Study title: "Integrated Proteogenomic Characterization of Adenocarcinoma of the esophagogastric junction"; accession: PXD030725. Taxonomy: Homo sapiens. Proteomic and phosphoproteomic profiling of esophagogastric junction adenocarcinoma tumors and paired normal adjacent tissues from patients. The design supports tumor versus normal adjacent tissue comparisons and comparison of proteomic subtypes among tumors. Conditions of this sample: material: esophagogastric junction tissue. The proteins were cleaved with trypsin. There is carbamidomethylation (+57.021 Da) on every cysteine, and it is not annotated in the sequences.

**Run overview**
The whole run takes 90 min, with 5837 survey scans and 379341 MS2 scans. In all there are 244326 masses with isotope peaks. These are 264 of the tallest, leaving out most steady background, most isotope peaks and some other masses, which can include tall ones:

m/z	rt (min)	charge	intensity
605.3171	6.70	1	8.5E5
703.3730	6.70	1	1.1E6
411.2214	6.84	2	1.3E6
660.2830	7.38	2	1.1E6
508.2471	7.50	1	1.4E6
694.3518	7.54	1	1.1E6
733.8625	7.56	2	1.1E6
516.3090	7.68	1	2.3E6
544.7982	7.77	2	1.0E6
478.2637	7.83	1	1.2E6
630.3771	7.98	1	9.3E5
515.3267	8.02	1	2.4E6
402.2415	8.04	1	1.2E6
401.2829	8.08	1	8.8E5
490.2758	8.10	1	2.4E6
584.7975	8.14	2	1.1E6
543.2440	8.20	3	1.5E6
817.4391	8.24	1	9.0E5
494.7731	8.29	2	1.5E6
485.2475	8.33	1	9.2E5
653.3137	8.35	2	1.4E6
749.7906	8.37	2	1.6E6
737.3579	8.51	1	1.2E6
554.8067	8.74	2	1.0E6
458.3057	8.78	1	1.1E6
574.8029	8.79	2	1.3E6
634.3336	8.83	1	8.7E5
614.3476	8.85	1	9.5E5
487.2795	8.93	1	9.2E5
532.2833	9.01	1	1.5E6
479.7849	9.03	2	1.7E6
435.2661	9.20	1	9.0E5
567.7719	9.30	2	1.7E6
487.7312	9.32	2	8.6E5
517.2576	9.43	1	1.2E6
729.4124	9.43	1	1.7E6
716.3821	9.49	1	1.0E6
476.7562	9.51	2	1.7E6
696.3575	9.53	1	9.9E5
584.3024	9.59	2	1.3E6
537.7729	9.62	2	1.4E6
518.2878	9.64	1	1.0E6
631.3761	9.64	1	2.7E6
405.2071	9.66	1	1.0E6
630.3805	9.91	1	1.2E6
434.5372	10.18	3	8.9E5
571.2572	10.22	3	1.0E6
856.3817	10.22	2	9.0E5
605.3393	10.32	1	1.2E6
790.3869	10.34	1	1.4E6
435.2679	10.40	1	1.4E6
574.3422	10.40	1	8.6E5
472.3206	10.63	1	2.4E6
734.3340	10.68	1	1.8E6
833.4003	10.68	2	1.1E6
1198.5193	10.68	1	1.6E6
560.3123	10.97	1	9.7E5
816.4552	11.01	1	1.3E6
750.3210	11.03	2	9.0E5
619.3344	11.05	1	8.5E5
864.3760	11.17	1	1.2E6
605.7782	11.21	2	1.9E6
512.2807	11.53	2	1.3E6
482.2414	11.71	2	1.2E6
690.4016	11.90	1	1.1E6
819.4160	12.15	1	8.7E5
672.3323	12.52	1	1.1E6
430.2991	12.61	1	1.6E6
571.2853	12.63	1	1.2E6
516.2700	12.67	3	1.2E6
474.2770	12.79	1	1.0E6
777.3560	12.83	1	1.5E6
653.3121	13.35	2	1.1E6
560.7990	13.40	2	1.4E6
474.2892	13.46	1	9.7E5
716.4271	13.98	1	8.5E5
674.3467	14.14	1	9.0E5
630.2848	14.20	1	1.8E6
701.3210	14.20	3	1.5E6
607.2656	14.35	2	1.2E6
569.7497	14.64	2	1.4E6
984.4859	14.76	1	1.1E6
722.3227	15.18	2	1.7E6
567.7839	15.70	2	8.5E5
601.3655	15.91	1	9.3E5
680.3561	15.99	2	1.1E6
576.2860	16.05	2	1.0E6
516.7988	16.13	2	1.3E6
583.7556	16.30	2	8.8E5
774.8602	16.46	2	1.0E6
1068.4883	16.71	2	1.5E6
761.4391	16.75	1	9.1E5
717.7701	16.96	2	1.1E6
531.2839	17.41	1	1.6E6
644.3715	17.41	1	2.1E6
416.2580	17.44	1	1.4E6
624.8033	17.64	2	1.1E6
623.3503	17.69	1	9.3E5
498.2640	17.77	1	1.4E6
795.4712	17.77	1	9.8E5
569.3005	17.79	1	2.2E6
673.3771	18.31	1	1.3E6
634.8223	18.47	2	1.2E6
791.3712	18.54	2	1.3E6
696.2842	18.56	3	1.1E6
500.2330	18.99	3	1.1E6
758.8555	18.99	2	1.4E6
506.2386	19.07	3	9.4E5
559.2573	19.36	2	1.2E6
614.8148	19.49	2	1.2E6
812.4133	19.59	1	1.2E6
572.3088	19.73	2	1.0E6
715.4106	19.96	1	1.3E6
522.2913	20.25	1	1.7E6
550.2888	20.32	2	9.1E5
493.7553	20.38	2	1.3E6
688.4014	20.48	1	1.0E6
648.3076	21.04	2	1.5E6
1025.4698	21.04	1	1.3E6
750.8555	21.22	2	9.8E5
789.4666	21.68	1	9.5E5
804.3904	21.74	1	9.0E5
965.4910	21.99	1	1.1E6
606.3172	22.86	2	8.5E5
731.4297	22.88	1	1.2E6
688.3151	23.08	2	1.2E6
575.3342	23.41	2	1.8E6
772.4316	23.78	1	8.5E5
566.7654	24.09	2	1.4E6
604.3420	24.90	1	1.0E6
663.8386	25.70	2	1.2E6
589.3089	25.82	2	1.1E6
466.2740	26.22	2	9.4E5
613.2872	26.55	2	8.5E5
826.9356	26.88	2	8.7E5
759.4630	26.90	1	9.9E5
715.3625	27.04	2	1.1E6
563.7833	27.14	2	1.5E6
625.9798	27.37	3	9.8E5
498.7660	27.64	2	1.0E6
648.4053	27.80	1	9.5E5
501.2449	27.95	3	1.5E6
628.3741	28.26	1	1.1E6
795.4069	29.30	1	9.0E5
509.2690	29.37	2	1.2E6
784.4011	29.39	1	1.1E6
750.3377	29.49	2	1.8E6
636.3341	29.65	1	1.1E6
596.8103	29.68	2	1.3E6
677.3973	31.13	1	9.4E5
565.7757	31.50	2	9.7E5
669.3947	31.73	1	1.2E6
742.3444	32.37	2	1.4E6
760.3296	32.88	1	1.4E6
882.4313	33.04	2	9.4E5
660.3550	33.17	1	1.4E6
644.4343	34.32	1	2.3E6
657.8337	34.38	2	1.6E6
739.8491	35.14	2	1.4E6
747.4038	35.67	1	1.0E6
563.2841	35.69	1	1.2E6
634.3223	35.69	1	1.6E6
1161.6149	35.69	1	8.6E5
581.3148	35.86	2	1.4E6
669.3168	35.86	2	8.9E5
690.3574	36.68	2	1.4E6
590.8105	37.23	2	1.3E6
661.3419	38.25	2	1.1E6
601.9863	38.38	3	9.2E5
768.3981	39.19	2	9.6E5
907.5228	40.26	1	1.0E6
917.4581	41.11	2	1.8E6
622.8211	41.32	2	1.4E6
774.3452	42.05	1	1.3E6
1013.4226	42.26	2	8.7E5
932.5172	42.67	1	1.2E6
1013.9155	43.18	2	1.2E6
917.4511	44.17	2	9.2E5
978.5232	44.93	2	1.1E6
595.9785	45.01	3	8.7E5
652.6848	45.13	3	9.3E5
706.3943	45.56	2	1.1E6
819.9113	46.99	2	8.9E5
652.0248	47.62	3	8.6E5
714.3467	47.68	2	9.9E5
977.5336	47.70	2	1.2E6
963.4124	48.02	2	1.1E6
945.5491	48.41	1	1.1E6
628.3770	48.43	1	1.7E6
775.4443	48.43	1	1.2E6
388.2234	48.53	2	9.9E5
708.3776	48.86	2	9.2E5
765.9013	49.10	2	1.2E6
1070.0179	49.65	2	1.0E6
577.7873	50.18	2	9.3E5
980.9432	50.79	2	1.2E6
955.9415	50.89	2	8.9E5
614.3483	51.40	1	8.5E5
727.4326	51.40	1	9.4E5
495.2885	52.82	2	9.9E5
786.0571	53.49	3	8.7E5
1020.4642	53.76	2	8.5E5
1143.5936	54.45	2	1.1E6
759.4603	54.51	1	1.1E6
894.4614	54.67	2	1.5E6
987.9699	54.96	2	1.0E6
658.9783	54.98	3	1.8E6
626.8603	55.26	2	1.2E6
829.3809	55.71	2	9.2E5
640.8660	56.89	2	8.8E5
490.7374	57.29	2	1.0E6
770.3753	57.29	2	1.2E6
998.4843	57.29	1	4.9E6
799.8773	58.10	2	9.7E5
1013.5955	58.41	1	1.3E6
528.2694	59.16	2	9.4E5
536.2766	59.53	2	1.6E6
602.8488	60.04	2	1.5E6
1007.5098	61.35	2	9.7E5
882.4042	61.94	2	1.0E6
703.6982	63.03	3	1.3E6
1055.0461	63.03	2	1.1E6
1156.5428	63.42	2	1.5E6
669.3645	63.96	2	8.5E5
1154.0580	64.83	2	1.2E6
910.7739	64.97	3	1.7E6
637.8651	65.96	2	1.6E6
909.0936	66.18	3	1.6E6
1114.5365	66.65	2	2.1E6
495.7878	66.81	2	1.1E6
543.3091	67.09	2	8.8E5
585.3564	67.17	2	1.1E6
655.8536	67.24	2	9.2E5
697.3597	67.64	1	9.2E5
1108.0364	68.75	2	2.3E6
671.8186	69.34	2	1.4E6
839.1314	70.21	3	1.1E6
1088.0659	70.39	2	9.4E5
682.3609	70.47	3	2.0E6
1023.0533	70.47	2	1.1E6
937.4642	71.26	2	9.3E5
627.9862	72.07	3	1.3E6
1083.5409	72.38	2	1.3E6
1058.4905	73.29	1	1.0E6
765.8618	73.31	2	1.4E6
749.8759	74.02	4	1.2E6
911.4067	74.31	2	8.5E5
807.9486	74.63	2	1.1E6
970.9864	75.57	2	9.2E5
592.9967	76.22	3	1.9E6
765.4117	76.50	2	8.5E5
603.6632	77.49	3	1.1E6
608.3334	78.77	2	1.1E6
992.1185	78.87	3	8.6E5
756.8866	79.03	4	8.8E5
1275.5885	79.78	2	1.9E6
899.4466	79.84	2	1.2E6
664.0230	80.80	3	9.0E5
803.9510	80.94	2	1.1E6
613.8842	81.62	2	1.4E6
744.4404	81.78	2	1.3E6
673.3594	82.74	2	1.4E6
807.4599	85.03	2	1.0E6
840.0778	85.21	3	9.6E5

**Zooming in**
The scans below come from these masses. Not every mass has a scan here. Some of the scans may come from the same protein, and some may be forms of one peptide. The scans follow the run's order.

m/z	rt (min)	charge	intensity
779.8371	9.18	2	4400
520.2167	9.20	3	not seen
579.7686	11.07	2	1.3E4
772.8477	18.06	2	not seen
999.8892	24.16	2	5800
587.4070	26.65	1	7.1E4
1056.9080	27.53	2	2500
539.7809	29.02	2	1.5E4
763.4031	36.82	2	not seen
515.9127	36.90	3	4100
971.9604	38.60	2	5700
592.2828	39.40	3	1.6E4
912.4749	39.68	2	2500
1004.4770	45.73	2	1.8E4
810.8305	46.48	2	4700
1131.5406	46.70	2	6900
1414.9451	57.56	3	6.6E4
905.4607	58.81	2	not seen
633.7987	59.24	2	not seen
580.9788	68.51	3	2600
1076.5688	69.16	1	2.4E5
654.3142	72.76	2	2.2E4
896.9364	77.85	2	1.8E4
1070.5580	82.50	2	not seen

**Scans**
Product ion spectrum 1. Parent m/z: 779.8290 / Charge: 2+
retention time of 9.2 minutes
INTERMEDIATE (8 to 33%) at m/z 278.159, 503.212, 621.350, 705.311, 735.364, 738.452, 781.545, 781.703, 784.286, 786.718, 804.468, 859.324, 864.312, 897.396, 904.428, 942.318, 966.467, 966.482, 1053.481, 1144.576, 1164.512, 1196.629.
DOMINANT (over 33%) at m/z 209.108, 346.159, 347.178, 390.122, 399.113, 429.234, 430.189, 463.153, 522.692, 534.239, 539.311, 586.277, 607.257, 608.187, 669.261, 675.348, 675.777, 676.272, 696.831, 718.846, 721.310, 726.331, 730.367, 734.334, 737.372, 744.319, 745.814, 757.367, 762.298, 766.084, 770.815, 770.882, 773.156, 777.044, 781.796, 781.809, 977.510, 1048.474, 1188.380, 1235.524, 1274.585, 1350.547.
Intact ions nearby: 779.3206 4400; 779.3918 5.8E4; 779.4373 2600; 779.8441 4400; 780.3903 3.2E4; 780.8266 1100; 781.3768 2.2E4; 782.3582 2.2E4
ID: AHHCSACDSCILK - fairly high
Protein: Palmitoyltransferase ZDHHC20 (ZDHHC20, Q5W0Z9)
Annotation: 735.364 (y6), 1350.547 (y11), 675.777 (y11 2+), 346.159 (b3 +AHH), 770.815 (precursor-H2O 2+), 676.272 (y11 2+ M+1)

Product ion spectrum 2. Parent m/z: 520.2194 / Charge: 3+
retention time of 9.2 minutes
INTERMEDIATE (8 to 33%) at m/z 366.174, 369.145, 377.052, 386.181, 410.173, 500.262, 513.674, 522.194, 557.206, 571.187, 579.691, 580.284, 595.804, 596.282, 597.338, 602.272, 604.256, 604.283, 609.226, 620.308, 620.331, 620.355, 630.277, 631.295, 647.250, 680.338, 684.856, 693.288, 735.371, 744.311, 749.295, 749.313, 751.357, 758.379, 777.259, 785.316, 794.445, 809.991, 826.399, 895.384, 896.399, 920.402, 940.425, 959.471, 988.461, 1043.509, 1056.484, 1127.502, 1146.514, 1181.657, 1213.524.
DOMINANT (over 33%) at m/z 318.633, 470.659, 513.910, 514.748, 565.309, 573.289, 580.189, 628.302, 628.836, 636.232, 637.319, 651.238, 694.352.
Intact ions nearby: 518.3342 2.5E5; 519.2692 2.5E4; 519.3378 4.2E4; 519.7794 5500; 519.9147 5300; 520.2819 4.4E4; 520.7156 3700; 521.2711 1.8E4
ID: AHHCSACDSCILK - fairly high
Protein: Palmitoyltransferase ZDHHC20 (ZDHHC20, Q5W0Z9)
Annotation: 620.355 (y5), 735.371 (y6 +D), 895.384 (y7 +C), 1213.524 (y10 +CSA), 744.311 (y12 2+ +HH), 513.674 (b9 2+)

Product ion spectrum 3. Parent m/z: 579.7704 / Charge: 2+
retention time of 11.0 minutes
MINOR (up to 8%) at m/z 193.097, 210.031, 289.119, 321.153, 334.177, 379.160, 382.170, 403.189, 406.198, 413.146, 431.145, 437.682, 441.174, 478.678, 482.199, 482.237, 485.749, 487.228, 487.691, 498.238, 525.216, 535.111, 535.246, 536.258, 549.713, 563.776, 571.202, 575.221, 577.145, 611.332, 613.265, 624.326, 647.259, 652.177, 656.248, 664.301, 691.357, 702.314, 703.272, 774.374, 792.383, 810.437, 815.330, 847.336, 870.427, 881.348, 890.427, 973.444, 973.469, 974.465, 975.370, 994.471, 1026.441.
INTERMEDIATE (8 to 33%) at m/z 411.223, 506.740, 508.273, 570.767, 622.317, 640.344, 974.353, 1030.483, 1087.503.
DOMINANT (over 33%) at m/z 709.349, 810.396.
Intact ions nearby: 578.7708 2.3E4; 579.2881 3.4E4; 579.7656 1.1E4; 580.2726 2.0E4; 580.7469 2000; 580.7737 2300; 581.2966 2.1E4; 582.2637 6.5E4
ID: AGGYTSNPTYK - high
Protein: Mitochondrial peptide methionine sulfoxide reductase (MSRA, Q9UJ68)
Annotation: 411.223 (y3 +TYK), 508.273 (y4 +P), 622.317 (y5 +N), 709.349 (y6 +S), 810.396 (y7 +T), 973.469 (y8 +Y), 487.228 (y8 2+), 1030.483 (y9 +G), 1087.503 (y10 +G), 792.383 (y7-H2O), 506.740 (y9-H2O 2+), 535.246 (y10-H2O 2+), 570.767 (precursor-H2O 2+), 379.160 (GGYT internal), 974.465 (y8 M+1)

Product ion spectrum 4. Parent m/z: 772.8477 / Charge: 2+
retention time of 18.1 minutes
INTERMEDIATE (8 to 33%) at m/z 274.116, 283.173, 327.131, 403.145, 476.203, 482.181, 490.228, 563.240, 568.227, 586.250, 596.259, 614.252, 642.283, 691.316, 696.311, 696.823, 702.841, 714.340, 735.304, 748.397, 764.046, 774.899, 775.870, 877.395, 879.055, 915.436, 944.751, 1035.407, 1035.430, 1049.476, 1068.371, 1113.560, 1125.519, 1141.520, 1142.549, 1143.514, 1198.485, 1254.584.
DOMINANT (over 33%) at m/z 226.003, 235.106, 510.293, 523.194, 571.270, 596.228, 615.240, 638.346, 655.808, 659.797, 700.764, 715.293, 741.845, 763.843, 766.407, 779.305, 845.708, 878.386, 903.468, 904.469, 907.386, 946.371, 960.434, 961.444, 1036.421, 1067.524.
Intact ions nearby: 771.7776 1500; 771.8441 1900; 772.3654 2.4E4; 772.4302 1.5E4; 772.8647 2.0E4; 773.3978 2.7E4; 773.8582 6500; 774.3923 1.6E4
ID: YAEDYHQQYLSK - high
Protein: Mitochondrial peptide methionine sulfoxide reductase (MSRA, Q9UJ68)
Annotation: 510.293 (y4), 638.346 (y5 +Q), 766.407 (y6 +Q), 903.468 (y7 +H), 655.808 (y10 2+ +EDY), 691.316 (y11 2+ +A), 235.106 (b2 +YA), 779.305 (b6), 1035.407 (b8 +QQ), 1198.485 (b9 +Y), 748.397 (y6-H2O), 763.843 (precursor-H2O 2+)

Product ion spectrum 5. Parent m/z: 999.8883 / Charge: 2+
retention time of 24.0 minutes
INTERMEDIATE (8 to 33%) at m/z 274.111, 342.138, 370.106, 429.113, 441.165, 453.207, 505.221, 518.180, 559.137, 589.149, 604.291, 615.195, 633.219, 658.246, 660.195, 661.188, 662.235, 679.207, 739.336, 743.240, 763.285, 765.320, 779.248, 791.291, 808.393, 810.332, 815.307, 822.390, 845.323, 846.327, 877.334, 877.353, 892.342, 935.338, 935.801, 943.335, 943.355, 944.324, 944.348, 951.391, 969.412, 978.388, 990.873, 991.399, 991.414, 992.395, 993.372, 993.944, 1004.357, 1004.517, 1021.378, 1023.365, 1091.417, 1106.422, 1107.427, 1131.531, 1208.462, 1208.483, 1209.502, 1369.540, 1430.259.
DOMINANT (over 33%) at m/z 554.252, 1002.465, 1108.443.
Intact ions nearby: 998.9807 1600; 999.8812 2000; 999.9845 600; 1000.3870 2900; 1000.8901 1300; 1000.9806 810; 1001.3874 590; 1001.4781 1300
ID: ICDEDSATETCYTYDR - high
Protein: Immunoglobulin J chain (JCHAIN, P01591)
Annotation: 453.207 (y3 +YDR), 554.252 (y4 +T), 877.353 (y6 +CY), 978.388 (y7 +T), 1107.427 (y8 +E), 1208.483 (y9 +T), 943.355 (y15 2+), 633.219 (b5), 791.291 (b7 +SA), 892.342 (b8 +T), 1021.378 (b9 +E), 990.873 (precursor-H2O 2+)

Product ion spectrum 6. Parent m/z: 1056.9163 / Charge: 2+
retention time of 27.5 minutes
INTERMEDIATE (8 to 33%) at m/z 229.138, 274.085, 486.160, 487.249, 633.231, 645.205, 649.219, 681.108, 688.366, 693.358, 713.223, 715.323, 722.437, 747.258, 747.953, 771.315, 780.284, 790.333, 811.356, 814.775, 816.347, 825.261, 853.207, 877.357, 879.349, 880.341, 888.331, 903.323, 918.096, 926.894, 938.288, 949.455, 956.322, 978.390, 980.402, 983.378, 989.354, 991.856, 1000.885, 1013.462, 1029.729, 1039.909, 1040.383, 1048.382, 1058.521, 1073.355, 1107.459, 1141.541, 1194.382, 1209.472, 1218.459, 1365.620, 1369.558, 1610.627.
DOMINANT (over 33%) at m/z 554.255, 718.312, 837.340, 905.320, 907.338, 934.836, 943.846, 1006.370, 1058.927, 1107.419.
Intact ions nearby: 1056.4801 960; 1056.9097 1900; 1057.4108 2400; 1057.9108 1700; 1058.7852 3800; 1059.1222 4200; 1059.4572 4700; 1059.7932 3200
ID: NICDEDSATETCYTYDR - low
Protein: Immunoglobulin J chain (JCHAIN, P01591), if the peptide is right
Annotation: 554.255 (y4), 877.357 (y6 +CY), 978.390 (y7 +T), 1107.459 (y8 +E), 1610.627 (y13), 747.258 (b6), 905.320 (b8 +SA), 1006.370 (b9 +T), 934.836 (y15-NH3 2+), 486.160 (b4-NH3), 989.354 (b9-NH3), 1218.459 (b11-H2O), 1048.382 (precursor-NH3 2+)

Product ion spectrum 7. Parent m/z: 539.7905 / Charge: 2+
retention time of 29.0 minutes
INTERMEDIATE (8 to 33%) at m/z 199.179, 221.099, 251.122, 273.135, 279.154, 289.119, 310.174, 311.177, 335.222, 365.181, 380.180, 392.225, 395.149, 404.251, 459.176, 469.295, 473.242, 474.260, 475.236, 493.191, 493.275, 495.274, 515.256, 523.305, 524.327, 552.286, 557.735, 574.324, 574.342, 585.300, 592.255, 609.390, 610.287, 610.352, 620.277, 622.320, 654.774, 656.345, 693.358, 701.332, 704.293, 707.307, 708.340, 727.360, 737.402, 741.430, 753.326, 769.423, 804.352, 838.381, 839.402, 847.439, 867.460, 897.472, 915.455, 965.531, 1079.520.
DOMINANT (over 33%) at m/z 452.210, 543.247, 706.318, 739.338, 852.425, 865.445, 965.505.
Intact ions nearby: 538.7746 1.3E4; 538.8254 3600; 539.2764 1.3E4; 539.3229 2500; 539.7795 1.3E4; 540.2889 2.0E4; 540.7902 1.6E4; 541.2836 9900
ID: ILLEHYYK - fairly high
Protein: Integrator complex subunit 4 (INTS4, Q96HW7)
Annotation: 310.174 (y2 +YK), 473.242 (y3 +Y), 610.287 (y4 +H), 739.338 (y5 +E), 852.425 (y6 +L), 965.505 (y7 +L), 469.295 (b4), 769.423 (b6 +HY), 474.260 (y7-H2O 2+), 199.179 (a2), 741.430 (a6), 493.275 (LLEH internal)

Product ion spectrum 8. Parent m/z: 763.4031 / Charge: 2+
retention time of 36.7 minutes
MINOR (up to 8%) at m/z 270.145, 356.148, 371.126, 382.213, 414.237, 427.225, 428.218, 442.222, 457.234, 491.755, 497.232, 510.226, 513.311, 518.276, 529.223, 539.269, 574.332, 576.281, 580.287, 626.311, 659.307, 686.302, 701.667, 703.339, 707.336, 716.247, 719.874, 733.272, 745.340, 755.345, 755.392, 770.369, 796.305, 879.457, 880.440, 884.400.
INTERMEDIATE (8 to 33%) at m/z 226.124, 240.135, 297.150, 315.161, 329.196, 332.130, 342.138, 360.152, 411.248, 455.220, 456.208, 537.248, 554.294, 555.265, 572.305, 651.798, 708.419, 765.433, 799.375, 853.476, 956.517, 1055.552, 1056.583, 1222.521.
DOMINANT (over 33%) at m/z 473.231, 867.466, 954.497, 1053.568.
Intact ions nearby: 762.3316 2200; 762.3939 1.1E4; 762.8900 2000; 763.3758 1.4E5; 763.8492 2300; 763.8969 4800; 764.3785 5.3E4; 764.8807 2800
ID: SASNIVSPQEALPGR - high
Protein: Mitochondrial peptide methionine sulfoxide reductase (MSRA, Q9UJ68)
Annotation: 329.196 (y3 +PGR), 513.311 (y5 +AL), 867.466 (y8 +PQE), 954.497 (y9 +S), 1053.568 (y10 +V), 719.874 (y14 2+), 360.152 (b4), 473.231 (b5 +I), 572.305 (b6 +V), 518.276 (y10-H2O 2+), 342.138 (b4-H2O), 455.220 (b5-H2O), 456.208 (b5-NH3), 554.294 (b6-H2O)

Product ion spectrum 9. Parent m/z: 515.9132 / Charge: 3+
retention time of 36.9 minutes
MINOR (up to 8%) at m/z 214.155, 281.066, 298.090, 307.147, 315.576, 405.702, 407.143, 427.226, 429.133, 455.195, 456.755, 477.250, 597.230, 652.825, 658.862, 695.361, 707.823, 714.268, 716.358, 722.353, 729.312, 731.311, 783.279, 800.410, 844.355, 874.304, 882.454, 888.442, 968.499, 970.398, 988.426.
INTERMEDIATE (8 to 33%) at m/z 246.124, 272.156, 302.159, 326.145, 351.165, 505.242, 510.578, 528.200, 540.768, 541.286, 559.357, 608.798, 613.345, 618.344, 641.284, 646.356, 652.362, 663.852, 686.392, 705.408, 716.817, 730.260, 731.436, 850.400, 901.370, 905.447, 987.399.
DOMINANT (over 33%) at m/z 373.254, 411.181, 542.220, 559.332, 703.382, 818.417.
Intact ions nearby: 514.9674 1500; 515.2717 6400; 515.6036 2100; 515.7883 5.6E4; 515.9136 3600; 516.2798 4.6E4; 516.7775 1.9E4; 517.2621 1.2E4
ID: ICHMVSDGSWVVR - high
Protein: Integrator complex subunit 4 (INTS4, Q96HW7)
Annotation: 373.254 (y3 +VVR), 559.332 (y4 +W), 646.356 (y5 +S), 703.382 (y6 +G), 818.417 (y7 +D), 905.447 (y8 +S), 716.817 (y12 2+), 411.181 (b3 +ICH), 542.220 (b4 +M), 641.284 (b5 +V), 987.399 (b9), 800.410 (y7-H2O), 707.823 (y12-H2O 2+), 246.124 (a2), 429.133 (CHM internal), 528.200 (CHMV internal)

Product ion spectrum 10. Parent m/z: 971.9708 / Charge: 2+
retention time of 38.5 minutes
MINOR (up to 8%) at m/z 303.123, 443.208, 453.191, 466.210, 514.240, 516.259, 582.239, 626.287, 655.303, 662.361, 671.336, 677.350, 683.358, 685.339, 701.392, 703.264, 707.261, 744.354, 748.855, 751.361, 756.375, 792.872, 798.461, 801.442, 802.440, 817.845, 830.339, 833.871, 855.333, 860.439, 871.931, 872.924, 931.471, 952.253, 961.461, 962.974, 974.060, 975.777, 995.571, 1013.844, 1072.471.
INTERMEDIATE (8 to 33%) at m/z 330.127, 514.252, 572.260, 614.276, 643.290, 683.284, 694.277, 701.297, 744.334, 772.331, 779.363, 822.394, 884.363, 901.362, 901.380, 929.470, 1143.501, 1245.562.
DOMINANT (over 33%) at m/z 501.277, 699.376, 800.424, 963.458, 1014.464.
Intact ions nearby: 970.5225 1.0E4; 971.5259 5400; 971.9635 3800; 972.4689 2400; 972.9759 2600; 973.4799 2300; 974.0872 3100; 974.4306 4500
ID: AEELAEEELETPTPTQR - high
Protein: CD2 antigen cytoplasmic tail-binding protein 2 (CD2BP2, O95400)
Annotation: 501.277 (y4), 699.376 (y6 +PT), 800.424 (y7 +T), 929.470 (y8 +E), 871.931 (y15 2+), 330.127 (b3 +AEE), 443.208 (b4 +L), 514.252 (b5 +A), 643.290 (b6 +E), 772.331 (b7 +E), 901.380 (b8 +E), 1014.464 (b9 +L), 1143.501 (b10 +E), 744.334 (a7), 962.974 (precursor-H2O 2+), 963.458 (precursor-NH3 2+)

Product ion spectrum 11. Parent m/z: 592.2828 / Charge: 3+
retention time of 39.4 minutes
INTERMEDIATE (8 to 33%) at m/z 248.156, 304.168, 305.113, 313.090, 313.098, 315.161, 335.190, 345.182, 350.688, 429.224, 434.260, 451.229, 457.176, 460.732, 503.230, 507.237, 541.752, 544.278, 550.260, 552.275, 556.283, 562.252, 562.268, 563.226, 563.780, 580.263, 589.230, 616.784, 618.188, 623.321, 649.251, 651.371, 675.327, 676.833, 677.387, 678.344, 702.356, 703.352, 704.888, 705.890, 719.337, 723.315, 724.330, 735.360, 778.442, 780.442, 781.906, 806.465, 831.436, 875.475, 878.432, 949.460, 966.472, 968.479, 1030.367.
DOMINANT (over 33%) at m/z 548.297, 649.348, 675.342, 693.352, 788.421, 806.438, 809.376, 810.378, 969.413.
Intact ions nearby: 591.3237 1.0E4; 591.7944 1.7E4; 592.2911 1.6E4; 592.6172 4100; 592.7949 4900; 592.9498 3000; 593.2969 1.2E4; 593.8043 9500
ID: EALHELLCCTNVSTK - high
Protein: Integrator complex subunit 4 (INTS4, Q96HW7)
Annotation: 248.156 (y2 +TK), 335.190 (y3 +S), 434.260 (y4 +V), 548.297 (y5 +N), 649.348 (y6 +T), 809.376 (y7 +C), 969.413 (y8 +C), 541.752 (y9 2+ +L), 451.229 (b4), 580.263 (b5 +E), 693.352 (b6 +L), 806.438 (b7 +L), 966.472 (b8 +C), 562.268 (b5-H2O), 675.342 (b6-H2O), 788.421 (b7-H2O), 552.275 (a5), 778.442 (a7)

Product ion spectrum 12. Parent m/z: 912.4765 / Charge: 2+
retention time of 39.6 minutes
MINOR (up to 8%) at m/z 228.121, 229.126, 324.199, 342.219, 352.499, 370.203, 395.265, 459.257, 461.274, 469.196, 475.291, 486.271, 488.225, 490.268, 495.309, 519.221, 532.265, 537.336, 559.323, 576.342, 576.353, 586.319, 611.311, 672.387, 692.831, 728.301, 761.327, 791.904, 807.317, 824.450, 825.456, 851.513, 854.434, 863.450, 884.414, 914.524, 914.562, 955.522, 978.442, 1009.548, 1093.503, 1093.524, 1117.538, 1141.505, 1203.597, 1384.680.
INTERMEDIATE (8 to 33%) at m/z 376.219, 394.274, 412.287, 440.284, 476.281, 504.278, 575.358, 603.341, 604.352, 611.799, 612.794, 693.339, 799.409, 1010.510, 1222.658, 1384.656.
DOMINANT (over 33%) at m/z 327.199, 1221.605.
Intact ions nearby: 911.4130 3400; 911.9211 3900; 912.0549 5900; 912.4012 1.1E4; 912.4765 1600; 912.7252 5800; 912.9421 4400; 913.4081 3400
ID: VQVLYPDGQAQMIHPK - very low
Protein: Integrator complex subunit 4 (INTS4, Q96HW7), if the peptide is right
Annotation: 824.450 (y7), 1221.605 (y11), 611.311 (y11 2+), 1384.656 (y12 +Y), 692.831 (y12 2+), 327.199 (b3 +VQV), 440.284 (b4 +L), 603.341 (b5 +Y), 1203.597 (y11-H2O), 586.319 (b5-NH3), 854.434 (b8-H2O), 412.287 (a4), 376.219 (VLY internal), 504.278 (QVLY internal), 825.456 (y7 M+1)

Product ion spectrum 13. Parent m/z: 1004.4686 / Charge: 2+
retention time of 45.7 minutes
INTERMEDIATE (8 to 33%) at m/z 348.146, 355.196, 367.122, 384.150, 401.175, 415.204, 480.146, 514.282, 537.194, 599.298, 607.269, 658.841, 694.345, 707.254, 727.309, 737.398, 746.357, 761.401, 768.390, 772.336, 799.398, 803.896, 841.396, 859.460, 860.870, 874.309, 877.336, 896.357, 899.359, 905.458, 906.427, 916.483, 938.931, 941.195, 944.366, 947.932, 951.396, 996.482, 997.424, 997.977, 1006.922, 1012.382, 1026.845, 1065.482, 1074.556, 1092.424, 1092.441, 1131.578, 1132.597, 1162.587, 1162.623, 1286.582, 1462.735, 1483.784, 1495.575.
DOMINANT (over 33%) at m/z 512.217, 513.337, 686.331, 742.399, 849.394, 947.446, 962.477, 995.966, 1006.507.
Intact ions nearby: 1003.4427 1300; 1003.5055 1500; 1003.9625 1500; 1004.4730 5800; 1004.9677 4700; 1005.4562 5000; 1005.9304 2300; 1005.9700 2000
ID: NPN(+0.98)GYCGLGGTGVSCPVGIK - medium
Protein: Mitochondrial peptide methionine sulfoxide reductase (MSRA, Q9UJ68), if the peptide is right
Annotation: 513.337 (y5), 859.460 (y8 +VSC), 916.483 (y9 +G), 1074.556 (y11 +GT), 1131.578 (y12 +G), 841.396 (y17 2+), 947.446 (y19 2+ +PN(+0.98)), 384.150 (b4), 707.254 (b6 +YC), 877.336 (b8 +GL), 1092.441 (b11 +GGT), 1495.575 (b15), 742.399 (y7-H2O), 803.896 (y16-H2O 2+), 938.931 (y19-NH3 2+), 367.122 (b4-NH3), 995.966 (precursor-NH3 2+)

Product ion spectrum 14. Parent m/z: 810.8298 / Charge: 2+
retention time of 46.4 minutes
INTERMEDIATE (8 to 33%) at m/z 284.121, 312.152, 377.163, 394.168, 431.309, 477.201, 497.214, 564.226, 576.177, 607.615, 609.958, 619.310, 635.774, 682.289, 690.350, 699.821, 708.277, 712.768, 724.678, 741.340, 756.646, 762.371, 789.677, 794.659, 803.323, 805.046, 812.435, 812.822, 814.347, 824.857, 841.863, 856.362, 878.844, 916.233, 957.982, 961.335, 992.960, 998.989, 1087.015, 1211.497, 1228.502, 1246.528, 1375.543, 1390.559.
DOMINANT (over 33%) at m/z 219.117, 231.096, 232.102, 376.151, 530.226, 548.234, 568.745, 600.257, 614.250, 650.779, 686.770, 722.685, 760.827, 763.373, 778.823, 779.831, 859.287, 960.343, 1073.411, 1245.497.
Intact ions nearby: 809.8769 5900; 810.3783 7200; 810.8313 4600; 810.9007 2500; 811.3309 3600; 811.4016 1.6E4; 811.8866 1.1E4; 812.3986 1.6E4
ID: M(+15.99)VETALTPDACYPD with a sodium ion in place of a proton (+21.982 Da) (unlocalised) - fairly high
Protein: Immunoglobulin J chain (JCHAIN, P01591)
Annotation: 231.096 (y2 +PD), 394.168 (y3 +Y), 859.287 (y7), 960.343 (y8 +T), 1073.411 (y9 +L), 1245.497 (y11 +TA), 376.151 (b3 +M(+15.99)VE), 477.201 (b4 +T), 548.234 (b5 +A), 762.371 (b7 +LT), 1390.559 (b12), 312.152 (b3-CH4SO), 530.226 (b5-H2O), 219.117 (a2), 778.823 (precursor-CH4SO 2+)

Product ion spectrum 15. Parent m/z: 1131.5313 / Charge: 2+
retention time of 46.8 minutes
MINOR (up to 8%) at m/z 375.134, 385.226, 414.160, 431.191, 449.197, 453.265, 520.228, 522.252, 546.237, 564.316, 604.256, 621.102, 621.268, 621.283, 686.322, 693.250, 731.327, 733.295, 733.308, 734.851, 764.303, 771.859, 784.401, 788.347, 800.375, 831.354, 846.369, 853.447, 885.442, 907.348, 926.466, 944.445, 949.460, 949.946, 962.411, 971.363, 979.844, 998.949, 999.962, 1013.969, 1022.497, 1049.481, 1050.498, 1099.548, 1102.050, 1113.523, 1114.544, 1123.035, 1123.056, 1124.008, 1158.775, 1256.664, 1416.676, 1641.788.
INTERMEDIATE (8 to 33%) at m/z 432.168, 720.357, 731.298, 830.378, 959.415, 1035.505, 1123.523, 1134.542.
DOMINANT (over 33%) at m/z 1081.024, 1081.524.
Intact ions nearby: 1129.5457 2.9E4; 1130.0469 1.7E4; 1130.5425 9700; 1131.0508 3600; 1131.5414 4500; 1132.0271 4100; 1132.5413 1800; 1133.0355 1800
ID: KCDPTEVELDNQIVTATQSN - fairly high
Protein: Immunoglobulin J chain (JCHAIN, P01591)
Annotation: 449.197 (y4), 520.228 (y5 +A), 621.283 (y6 +T), 720.357 (y7 +V), 731.298 (b6), 830.378 (b7 +V), 959.415 (b8 +E), 771.859 (b13 2+), 1641.788 (b14 +V), 431.191 (y4-H2O), 432.168 (y4-NH3), 604.256 (y6-NH3), 949.460 (b17-NH3 2+), 1123.035 (precursor-NH3 2+)

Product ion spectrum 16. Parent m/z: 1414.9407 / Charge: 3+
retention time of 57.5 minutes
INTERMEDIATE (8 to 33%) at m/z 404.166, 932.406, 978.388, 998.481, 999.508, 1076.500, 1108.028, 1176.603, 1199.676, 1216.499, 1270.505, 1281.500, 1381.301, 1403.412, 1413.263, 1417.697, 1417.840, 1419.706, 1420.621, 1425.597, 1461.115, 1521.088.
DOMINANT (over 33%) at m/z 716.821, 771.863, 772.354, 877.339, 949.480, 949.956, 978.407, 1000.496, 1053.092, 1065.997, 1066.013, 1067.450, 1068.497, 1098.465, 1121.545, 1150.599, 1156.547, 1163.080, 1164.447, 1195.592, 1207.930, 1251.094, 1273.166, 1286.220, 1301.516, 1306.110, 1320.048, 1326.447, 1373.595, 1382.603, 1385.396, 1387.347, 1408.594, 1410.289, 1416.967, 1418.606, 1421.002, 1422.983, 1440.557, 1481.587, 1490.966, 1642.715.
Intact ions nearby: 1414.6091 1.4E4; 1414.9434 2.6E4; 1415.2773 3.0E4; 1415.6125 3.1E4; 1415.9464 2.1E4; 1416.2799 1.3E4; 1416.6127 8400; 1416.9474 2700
ID: KCDPTEVELDNQIVTATQSNICDEDSATETCYTYDR selected as M+1 - very low / KCDPTEVELDNQIVTATQSN(+0.98)ICDEDSATETCYTYDR - very low / KCDPTEVELDN(+0.98)QIVTATQSNICDEDSATETCYTYDR - very low
Protein: Immunoglobulin J chain (JCHAIN, P01591), if the peptide is right
Annotation (top candidate): 877.339 (y6), 978.407 (y7 +T), 1481.587 (y12), 1164.447 (y19 2+), 404.166 (b3 +KCD), 771.863 (b13 2+), 1408.594 (precursor-H2O 3+)

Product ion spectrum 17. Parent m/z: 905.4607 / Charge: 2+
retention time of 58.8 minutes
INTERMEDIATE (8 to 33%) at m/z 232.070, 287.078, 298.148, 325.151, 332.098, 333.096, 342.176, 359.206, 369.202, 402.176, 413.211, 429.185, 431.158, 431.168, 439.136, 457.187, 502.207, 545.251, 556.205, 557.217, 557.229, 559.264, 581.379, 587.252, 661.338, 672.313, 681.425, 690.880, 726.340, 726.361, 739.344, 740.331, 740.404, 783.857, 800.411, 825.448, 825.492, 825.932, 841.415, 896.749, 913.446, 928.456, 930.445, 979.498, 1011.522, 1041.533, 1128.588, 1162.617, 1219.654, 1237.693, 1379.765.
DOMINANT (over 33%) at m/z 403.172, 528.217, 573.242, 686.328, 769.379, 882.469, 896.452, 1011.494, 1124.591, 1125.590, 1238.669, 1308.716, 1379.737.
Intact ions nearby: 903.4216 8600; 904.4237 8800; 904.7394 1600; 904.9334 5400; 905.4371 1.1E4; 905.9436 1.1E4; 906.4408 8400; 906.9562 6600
ID: CGNVAAILELDEHLQK - high
Protein: Serine/threonine-protein phosphatase 4 catalytic subunit (PPP4C, P60510)
Annotation: 769.379 (y6), 882.469 (y7 +L), 1011.522 (y8 +E), 1124.591 (y9 +L), 1237.693 (y10 +I), 1308.716 (y11 +A), 1379.765 (y12 +A), 825.448 (y15 2+ +GNV), 332.098 (b3 +CGN), 431.168 (b4 +V), 502.207 (b5 +A), 573.242 (b6 +A), 686.328 (b7 +I), 928.456 (b9 +LE), 1041.533 (b10 +L), 1219.654 (y10-H2O), 403.172 (a4), 545.251 (a6), 896.452 (precursor-H2O 2+), 342.176 (GNVA internal), 1125.590 (y9 M+1)

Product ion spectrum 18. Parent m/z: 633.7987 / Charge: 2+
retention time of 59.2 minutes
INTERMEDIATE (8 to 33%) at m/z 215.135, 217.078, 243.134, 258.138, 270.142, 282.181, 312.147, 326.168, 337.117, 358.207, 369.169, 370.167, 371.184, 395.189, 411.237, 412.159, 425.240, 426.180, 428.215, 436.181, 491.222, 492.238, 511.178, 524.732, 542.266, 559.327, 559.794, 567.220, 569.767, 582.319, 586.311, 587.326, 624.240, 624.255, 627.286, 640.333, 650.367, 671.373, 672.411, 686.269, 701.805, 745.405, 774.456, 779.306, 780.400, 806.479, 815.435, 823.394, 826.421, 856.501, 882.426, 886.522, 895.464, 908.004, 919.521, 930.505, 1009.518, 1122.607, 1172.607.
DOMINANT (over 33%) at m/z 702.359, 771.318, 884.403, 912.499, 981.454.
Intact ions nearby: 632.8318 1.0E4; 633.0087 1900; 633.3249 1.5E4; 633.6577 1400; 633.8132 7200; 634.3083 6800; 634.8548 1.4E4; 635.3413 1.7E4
ID: GLDPLFGMCEK - high
Protein: Integrator complex subunit 4 (INTS4, Q96HW7)
Annotation: 436.181 (y3 +CEK), 567.220 (y4 +M), 624.255 (y5 +G), 771.318 (y6 +F), 884.403 (y7 +L), 981.454 (y8 +P), 491.222 (y8 2+)

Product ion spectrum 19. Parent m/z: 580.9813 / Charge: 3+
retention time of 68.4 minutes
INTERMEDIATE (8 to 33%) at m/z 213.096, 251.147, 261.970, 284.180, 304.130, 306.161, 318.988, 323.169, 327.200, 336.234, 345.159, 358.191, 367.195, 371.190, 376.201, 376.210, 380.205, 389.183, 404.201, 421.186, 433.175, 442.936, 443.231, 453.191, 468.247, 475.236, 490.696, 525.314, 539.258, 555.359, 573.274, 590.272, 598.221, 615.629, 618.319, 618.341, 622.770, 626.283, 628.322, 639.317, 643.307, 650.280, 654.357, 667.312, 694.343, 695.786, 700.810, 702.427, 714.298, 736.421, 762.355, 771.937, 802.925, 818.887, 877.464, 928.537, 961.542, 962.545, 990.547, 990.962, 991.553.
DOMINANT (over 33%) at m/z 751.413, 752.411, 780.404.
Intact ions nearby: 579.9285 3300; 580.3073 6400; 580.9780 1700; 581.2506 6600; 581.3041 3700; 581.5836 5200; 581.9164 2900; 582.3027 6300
ID: (-17.03)-QSAFLHLPLPEQIHK - high
Protein: Integrator complex subunit 4 (INTS4, Q96HW7)
Annotation: 525.314 (y4), 654.357 (y5 +E), 751.413 (y6 +P), 376.210 (y6 2+), 961.542 (y8 +PL), 736.421 (y12 2+), 771.937 (y13 2+ +A), 667.312 (b6), 780.404 (b7 +L), 877.464 (b8 +P), 990.547 (b9 +L), 650.280 (b6-NH3), 752.411 (a7), 962.545 (a9), 371.190 (EQI internal), 468.247 (LPEQ internal), 991.553 (b9 M+1)

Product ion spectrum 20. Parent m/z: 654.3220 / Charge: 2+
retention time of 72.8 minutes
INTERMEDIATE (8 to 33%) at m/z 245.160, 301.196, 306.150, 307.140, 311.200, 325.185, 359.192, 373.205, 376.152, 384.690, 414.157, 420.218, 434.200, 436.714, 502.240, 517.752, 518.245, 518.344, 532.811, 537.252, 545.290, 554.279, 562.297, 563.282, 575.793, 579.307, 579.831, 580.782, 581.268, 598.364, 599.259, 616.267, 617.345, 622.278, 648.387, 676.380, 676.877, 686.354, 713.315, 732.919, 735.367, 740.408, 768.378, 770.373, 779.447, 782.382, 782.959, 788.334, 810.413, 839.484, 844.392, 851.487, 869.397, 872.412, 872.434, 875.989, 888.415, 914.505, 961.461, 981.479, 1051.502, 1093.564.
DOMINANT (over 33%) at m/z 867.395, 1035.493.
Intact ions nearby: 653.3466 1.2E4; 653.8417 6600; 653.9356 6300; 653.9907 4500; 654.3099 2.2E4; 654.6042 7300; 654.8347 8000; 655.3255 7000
ID: (+26.02)-FVYHLSDLCK - medium
Protein: Immunoglobulin J chain (JCHAIN, P01591), if the peptide is right
Annotation: 307.140 (y2 +CK), 420.218 (y3 +L), 622.278 (y5 +SD), 735.367 (y6 +L), 872.434 (y7 +H), 436.714 (y7 2+), 1035.493 (y8 +Y), 518.245 (y8 2+), 686.354 (b5), 888.415 (b7 +SD), 581.268 (b9 2+ +LC), 245.160 (a2)

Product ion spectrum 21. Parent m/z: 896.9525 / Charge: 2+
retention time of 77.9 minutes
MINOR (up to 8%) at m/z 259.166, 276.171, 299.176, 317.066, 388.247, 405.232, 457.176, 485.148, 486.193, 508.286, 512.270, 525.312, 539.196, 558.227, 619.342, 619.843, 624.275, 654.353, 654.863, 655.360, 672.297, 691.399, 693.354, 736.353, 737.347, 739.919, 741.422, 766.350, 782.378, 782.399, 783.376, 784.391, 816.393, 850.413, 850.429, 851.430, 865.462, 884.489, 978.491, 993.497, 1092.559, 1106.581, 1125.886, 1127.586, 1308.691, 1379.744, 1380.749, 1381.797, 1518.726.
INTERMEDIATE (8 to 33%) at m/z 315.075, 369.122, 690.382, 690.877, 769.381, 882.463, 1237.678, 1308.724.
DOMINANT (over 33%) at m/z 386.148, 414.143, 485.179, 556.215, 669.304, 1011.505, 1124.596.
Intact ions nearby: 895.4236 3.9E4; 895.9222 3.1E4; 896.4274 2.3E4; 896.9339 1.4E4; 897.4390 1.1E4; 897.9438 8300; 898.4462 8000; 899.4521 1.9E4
Compared with scan 17, the neutral mass is about 17.02 Da lighter. Shared peaks include scan 17's y6, y7, y8, y9, y10, y11 and y12. Moved by the same mass: scan 17's b3 to 315.075, b4 to 414.143, b5 to 485.179, b6 to 556.215, b7 to 669.304.
ID: CGN(-17.03)VAAILELDEHLQK - medium
Protein: Serine/threonine-protein phosphatase 4 catalytic subunit (PPP4C, P60510), if the peptide is right
Annotation: 525.312 (y4), 654.353 (y5 +E), 769.381 (y6 +D), 882.463 (y7 +L), 1011.505 (y8 +E), 1124.596 (y9 +L), 1237.678 (y10 +I), 619.342 (y10 2+), 1308.724 (y11 +A), 654.863 (y11 2+), 1379.744 (y12 +A), 690.382 (y12 2+), 739.919 (y13 2+ +V), 315.075 (b3 +CGN(-17.03)), 414.143 (b4 +V), 485.179 (b5 +A), 556.215 (b6 +A), 669.304 (b7 +I), 782.378 (b8 +L), 1518.726 (b14), 508.286 (y4-NH3), 993.497 (y8-H2O), 1106.581 (y9-H2O), 539.196 (b6-NH3), 386.148 (a4), 1380.749 (y12 M+1)

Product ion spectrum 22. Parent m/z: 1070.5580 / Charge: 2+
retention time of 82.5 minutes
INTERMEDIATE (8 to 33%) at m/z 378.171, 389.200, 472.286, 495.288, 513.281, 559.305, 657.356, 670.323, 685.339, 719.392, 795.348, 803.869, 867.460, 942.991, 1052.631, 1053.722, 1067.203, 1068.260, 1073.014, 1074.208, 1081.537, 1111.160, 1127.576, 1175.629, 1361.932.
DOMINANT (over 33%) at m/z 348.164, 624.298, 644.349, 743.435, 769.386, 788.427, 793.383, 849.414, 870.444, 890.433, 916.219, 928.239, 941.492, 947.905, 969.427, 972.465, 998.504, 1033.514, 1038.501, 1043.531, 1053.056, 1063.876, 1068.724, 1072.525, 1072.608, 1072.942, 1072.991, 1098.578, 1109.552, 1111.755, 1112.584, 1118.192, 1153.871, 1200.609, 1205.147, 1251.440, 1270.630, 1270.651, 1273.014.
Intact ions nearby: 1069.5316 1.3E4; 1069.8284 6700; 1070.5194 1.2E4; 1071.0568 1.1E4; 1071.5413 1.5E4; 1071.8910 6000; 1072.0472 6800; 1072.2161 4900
ID: LGELQSELAGVADFSATYLR - fairly high
Protein: Integrator complex subunit 4 (INTS4, Q96HW7)
Annotation: 972.465 (y8), 1043.531 (y9 +A), 1270.651 (y12 +AGV), 870.444 (b8), 941.492 (b9 +A), 998.504 (b10 +G)

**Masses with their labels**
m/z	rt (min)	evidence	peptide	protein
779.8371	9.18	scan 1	AHHCSACDSCILK	ZDHHC20
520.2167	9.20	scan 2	AHHCSACDSCILK	ZDHHC20
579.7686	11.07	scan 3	AGGYTSNPTYK	MSRA
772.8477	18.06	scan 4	YAEDYHQQYLSK	MSRA
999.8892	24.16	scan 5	ICDEDSATETCYTYDR	JCHAIN
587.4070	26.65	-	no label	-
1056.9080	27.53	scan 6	NICDEDSATETCYTYDR (only a guess)	JCHAIN, if the peptide is right
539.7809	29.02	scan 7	ILLEHYYK	INTS4
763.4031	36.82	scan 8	SASNIVSPQEALPGR	MSRA
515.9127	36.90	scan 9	ICHMVSDGSWVVR	INTS4
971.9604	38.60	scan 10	AEELAEEELETPTPTQR	CD2BP2
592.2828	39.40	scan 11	EALHELLCCTNVSTK	INTS4
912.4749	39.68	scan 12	VQVLYPDGQAQMIHPK (only a guess)	INTS4, if the peptide is right
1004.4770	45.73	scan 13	NPN(+0.98)GYCGLGGTGVSCPVGIK (uncertain)	MSRA, if the peptide is right
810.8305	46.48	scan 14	M(+15.99)VETALTPDACYPD and a sodium ion in place of a proton (+21.982 Da), position not fixed by the fragments	JCHAIN
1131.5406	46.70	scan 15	KCDPTEVELDNQIVTATQSN	JCHAIN
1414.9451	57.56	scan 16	KCDPTEVELDNQIVTATQSNICDEDSATETCYTYDR selected as M+1 (only a guess)	JCHAIN, if the peptide is right
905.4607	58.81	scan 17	CGNVAAILELDEHLQK	PPP4C
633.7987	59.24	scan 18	GLDPLFGMCEK	INTS4
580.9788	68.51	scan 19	(-17.03)-QSAFLHLPLPEQIHK	INTS4
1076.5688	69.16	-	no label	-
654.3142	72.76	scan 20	(+26.02)-FVYHLSDLCK (uncertain)	JCHAIN, if the peptide is right
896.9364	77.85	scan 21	CGN(-17.03)VAAILELDEHLQK (uncertain)	PPP4C, if the peptide is right
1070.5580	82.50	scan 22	LGELQSELAGVADFSATYLR	INTS4

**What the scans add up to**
- Scans 3, 4 and 8: 3 peptides of Mitochondrial peptide methionine sulfoxide reductase (MSRA, Q9UJ68). These scans cover residues 26-40, 96-106 and 203-214 of its 235 residues. Scan 13 may belong here too.
- Scans 5, 14 and 15: 3 peptides of Immunoglobulin J chain (JCHAIN, P01591). These scans cover residues 93-128 and 146-159 of its 159 residues. Scans 6, 16 and 20 may belong here too.
- Scans 7, 9, 11, 18, 19 and 22: 6 peptides of Integrator complex subunit 4 (INTS4, Q96HW7). These scans cover residues 75-82, 287-299, 465-479, 646-665, 743-753 and 805-819 of its 963 residues. Scan 12 may belong here too.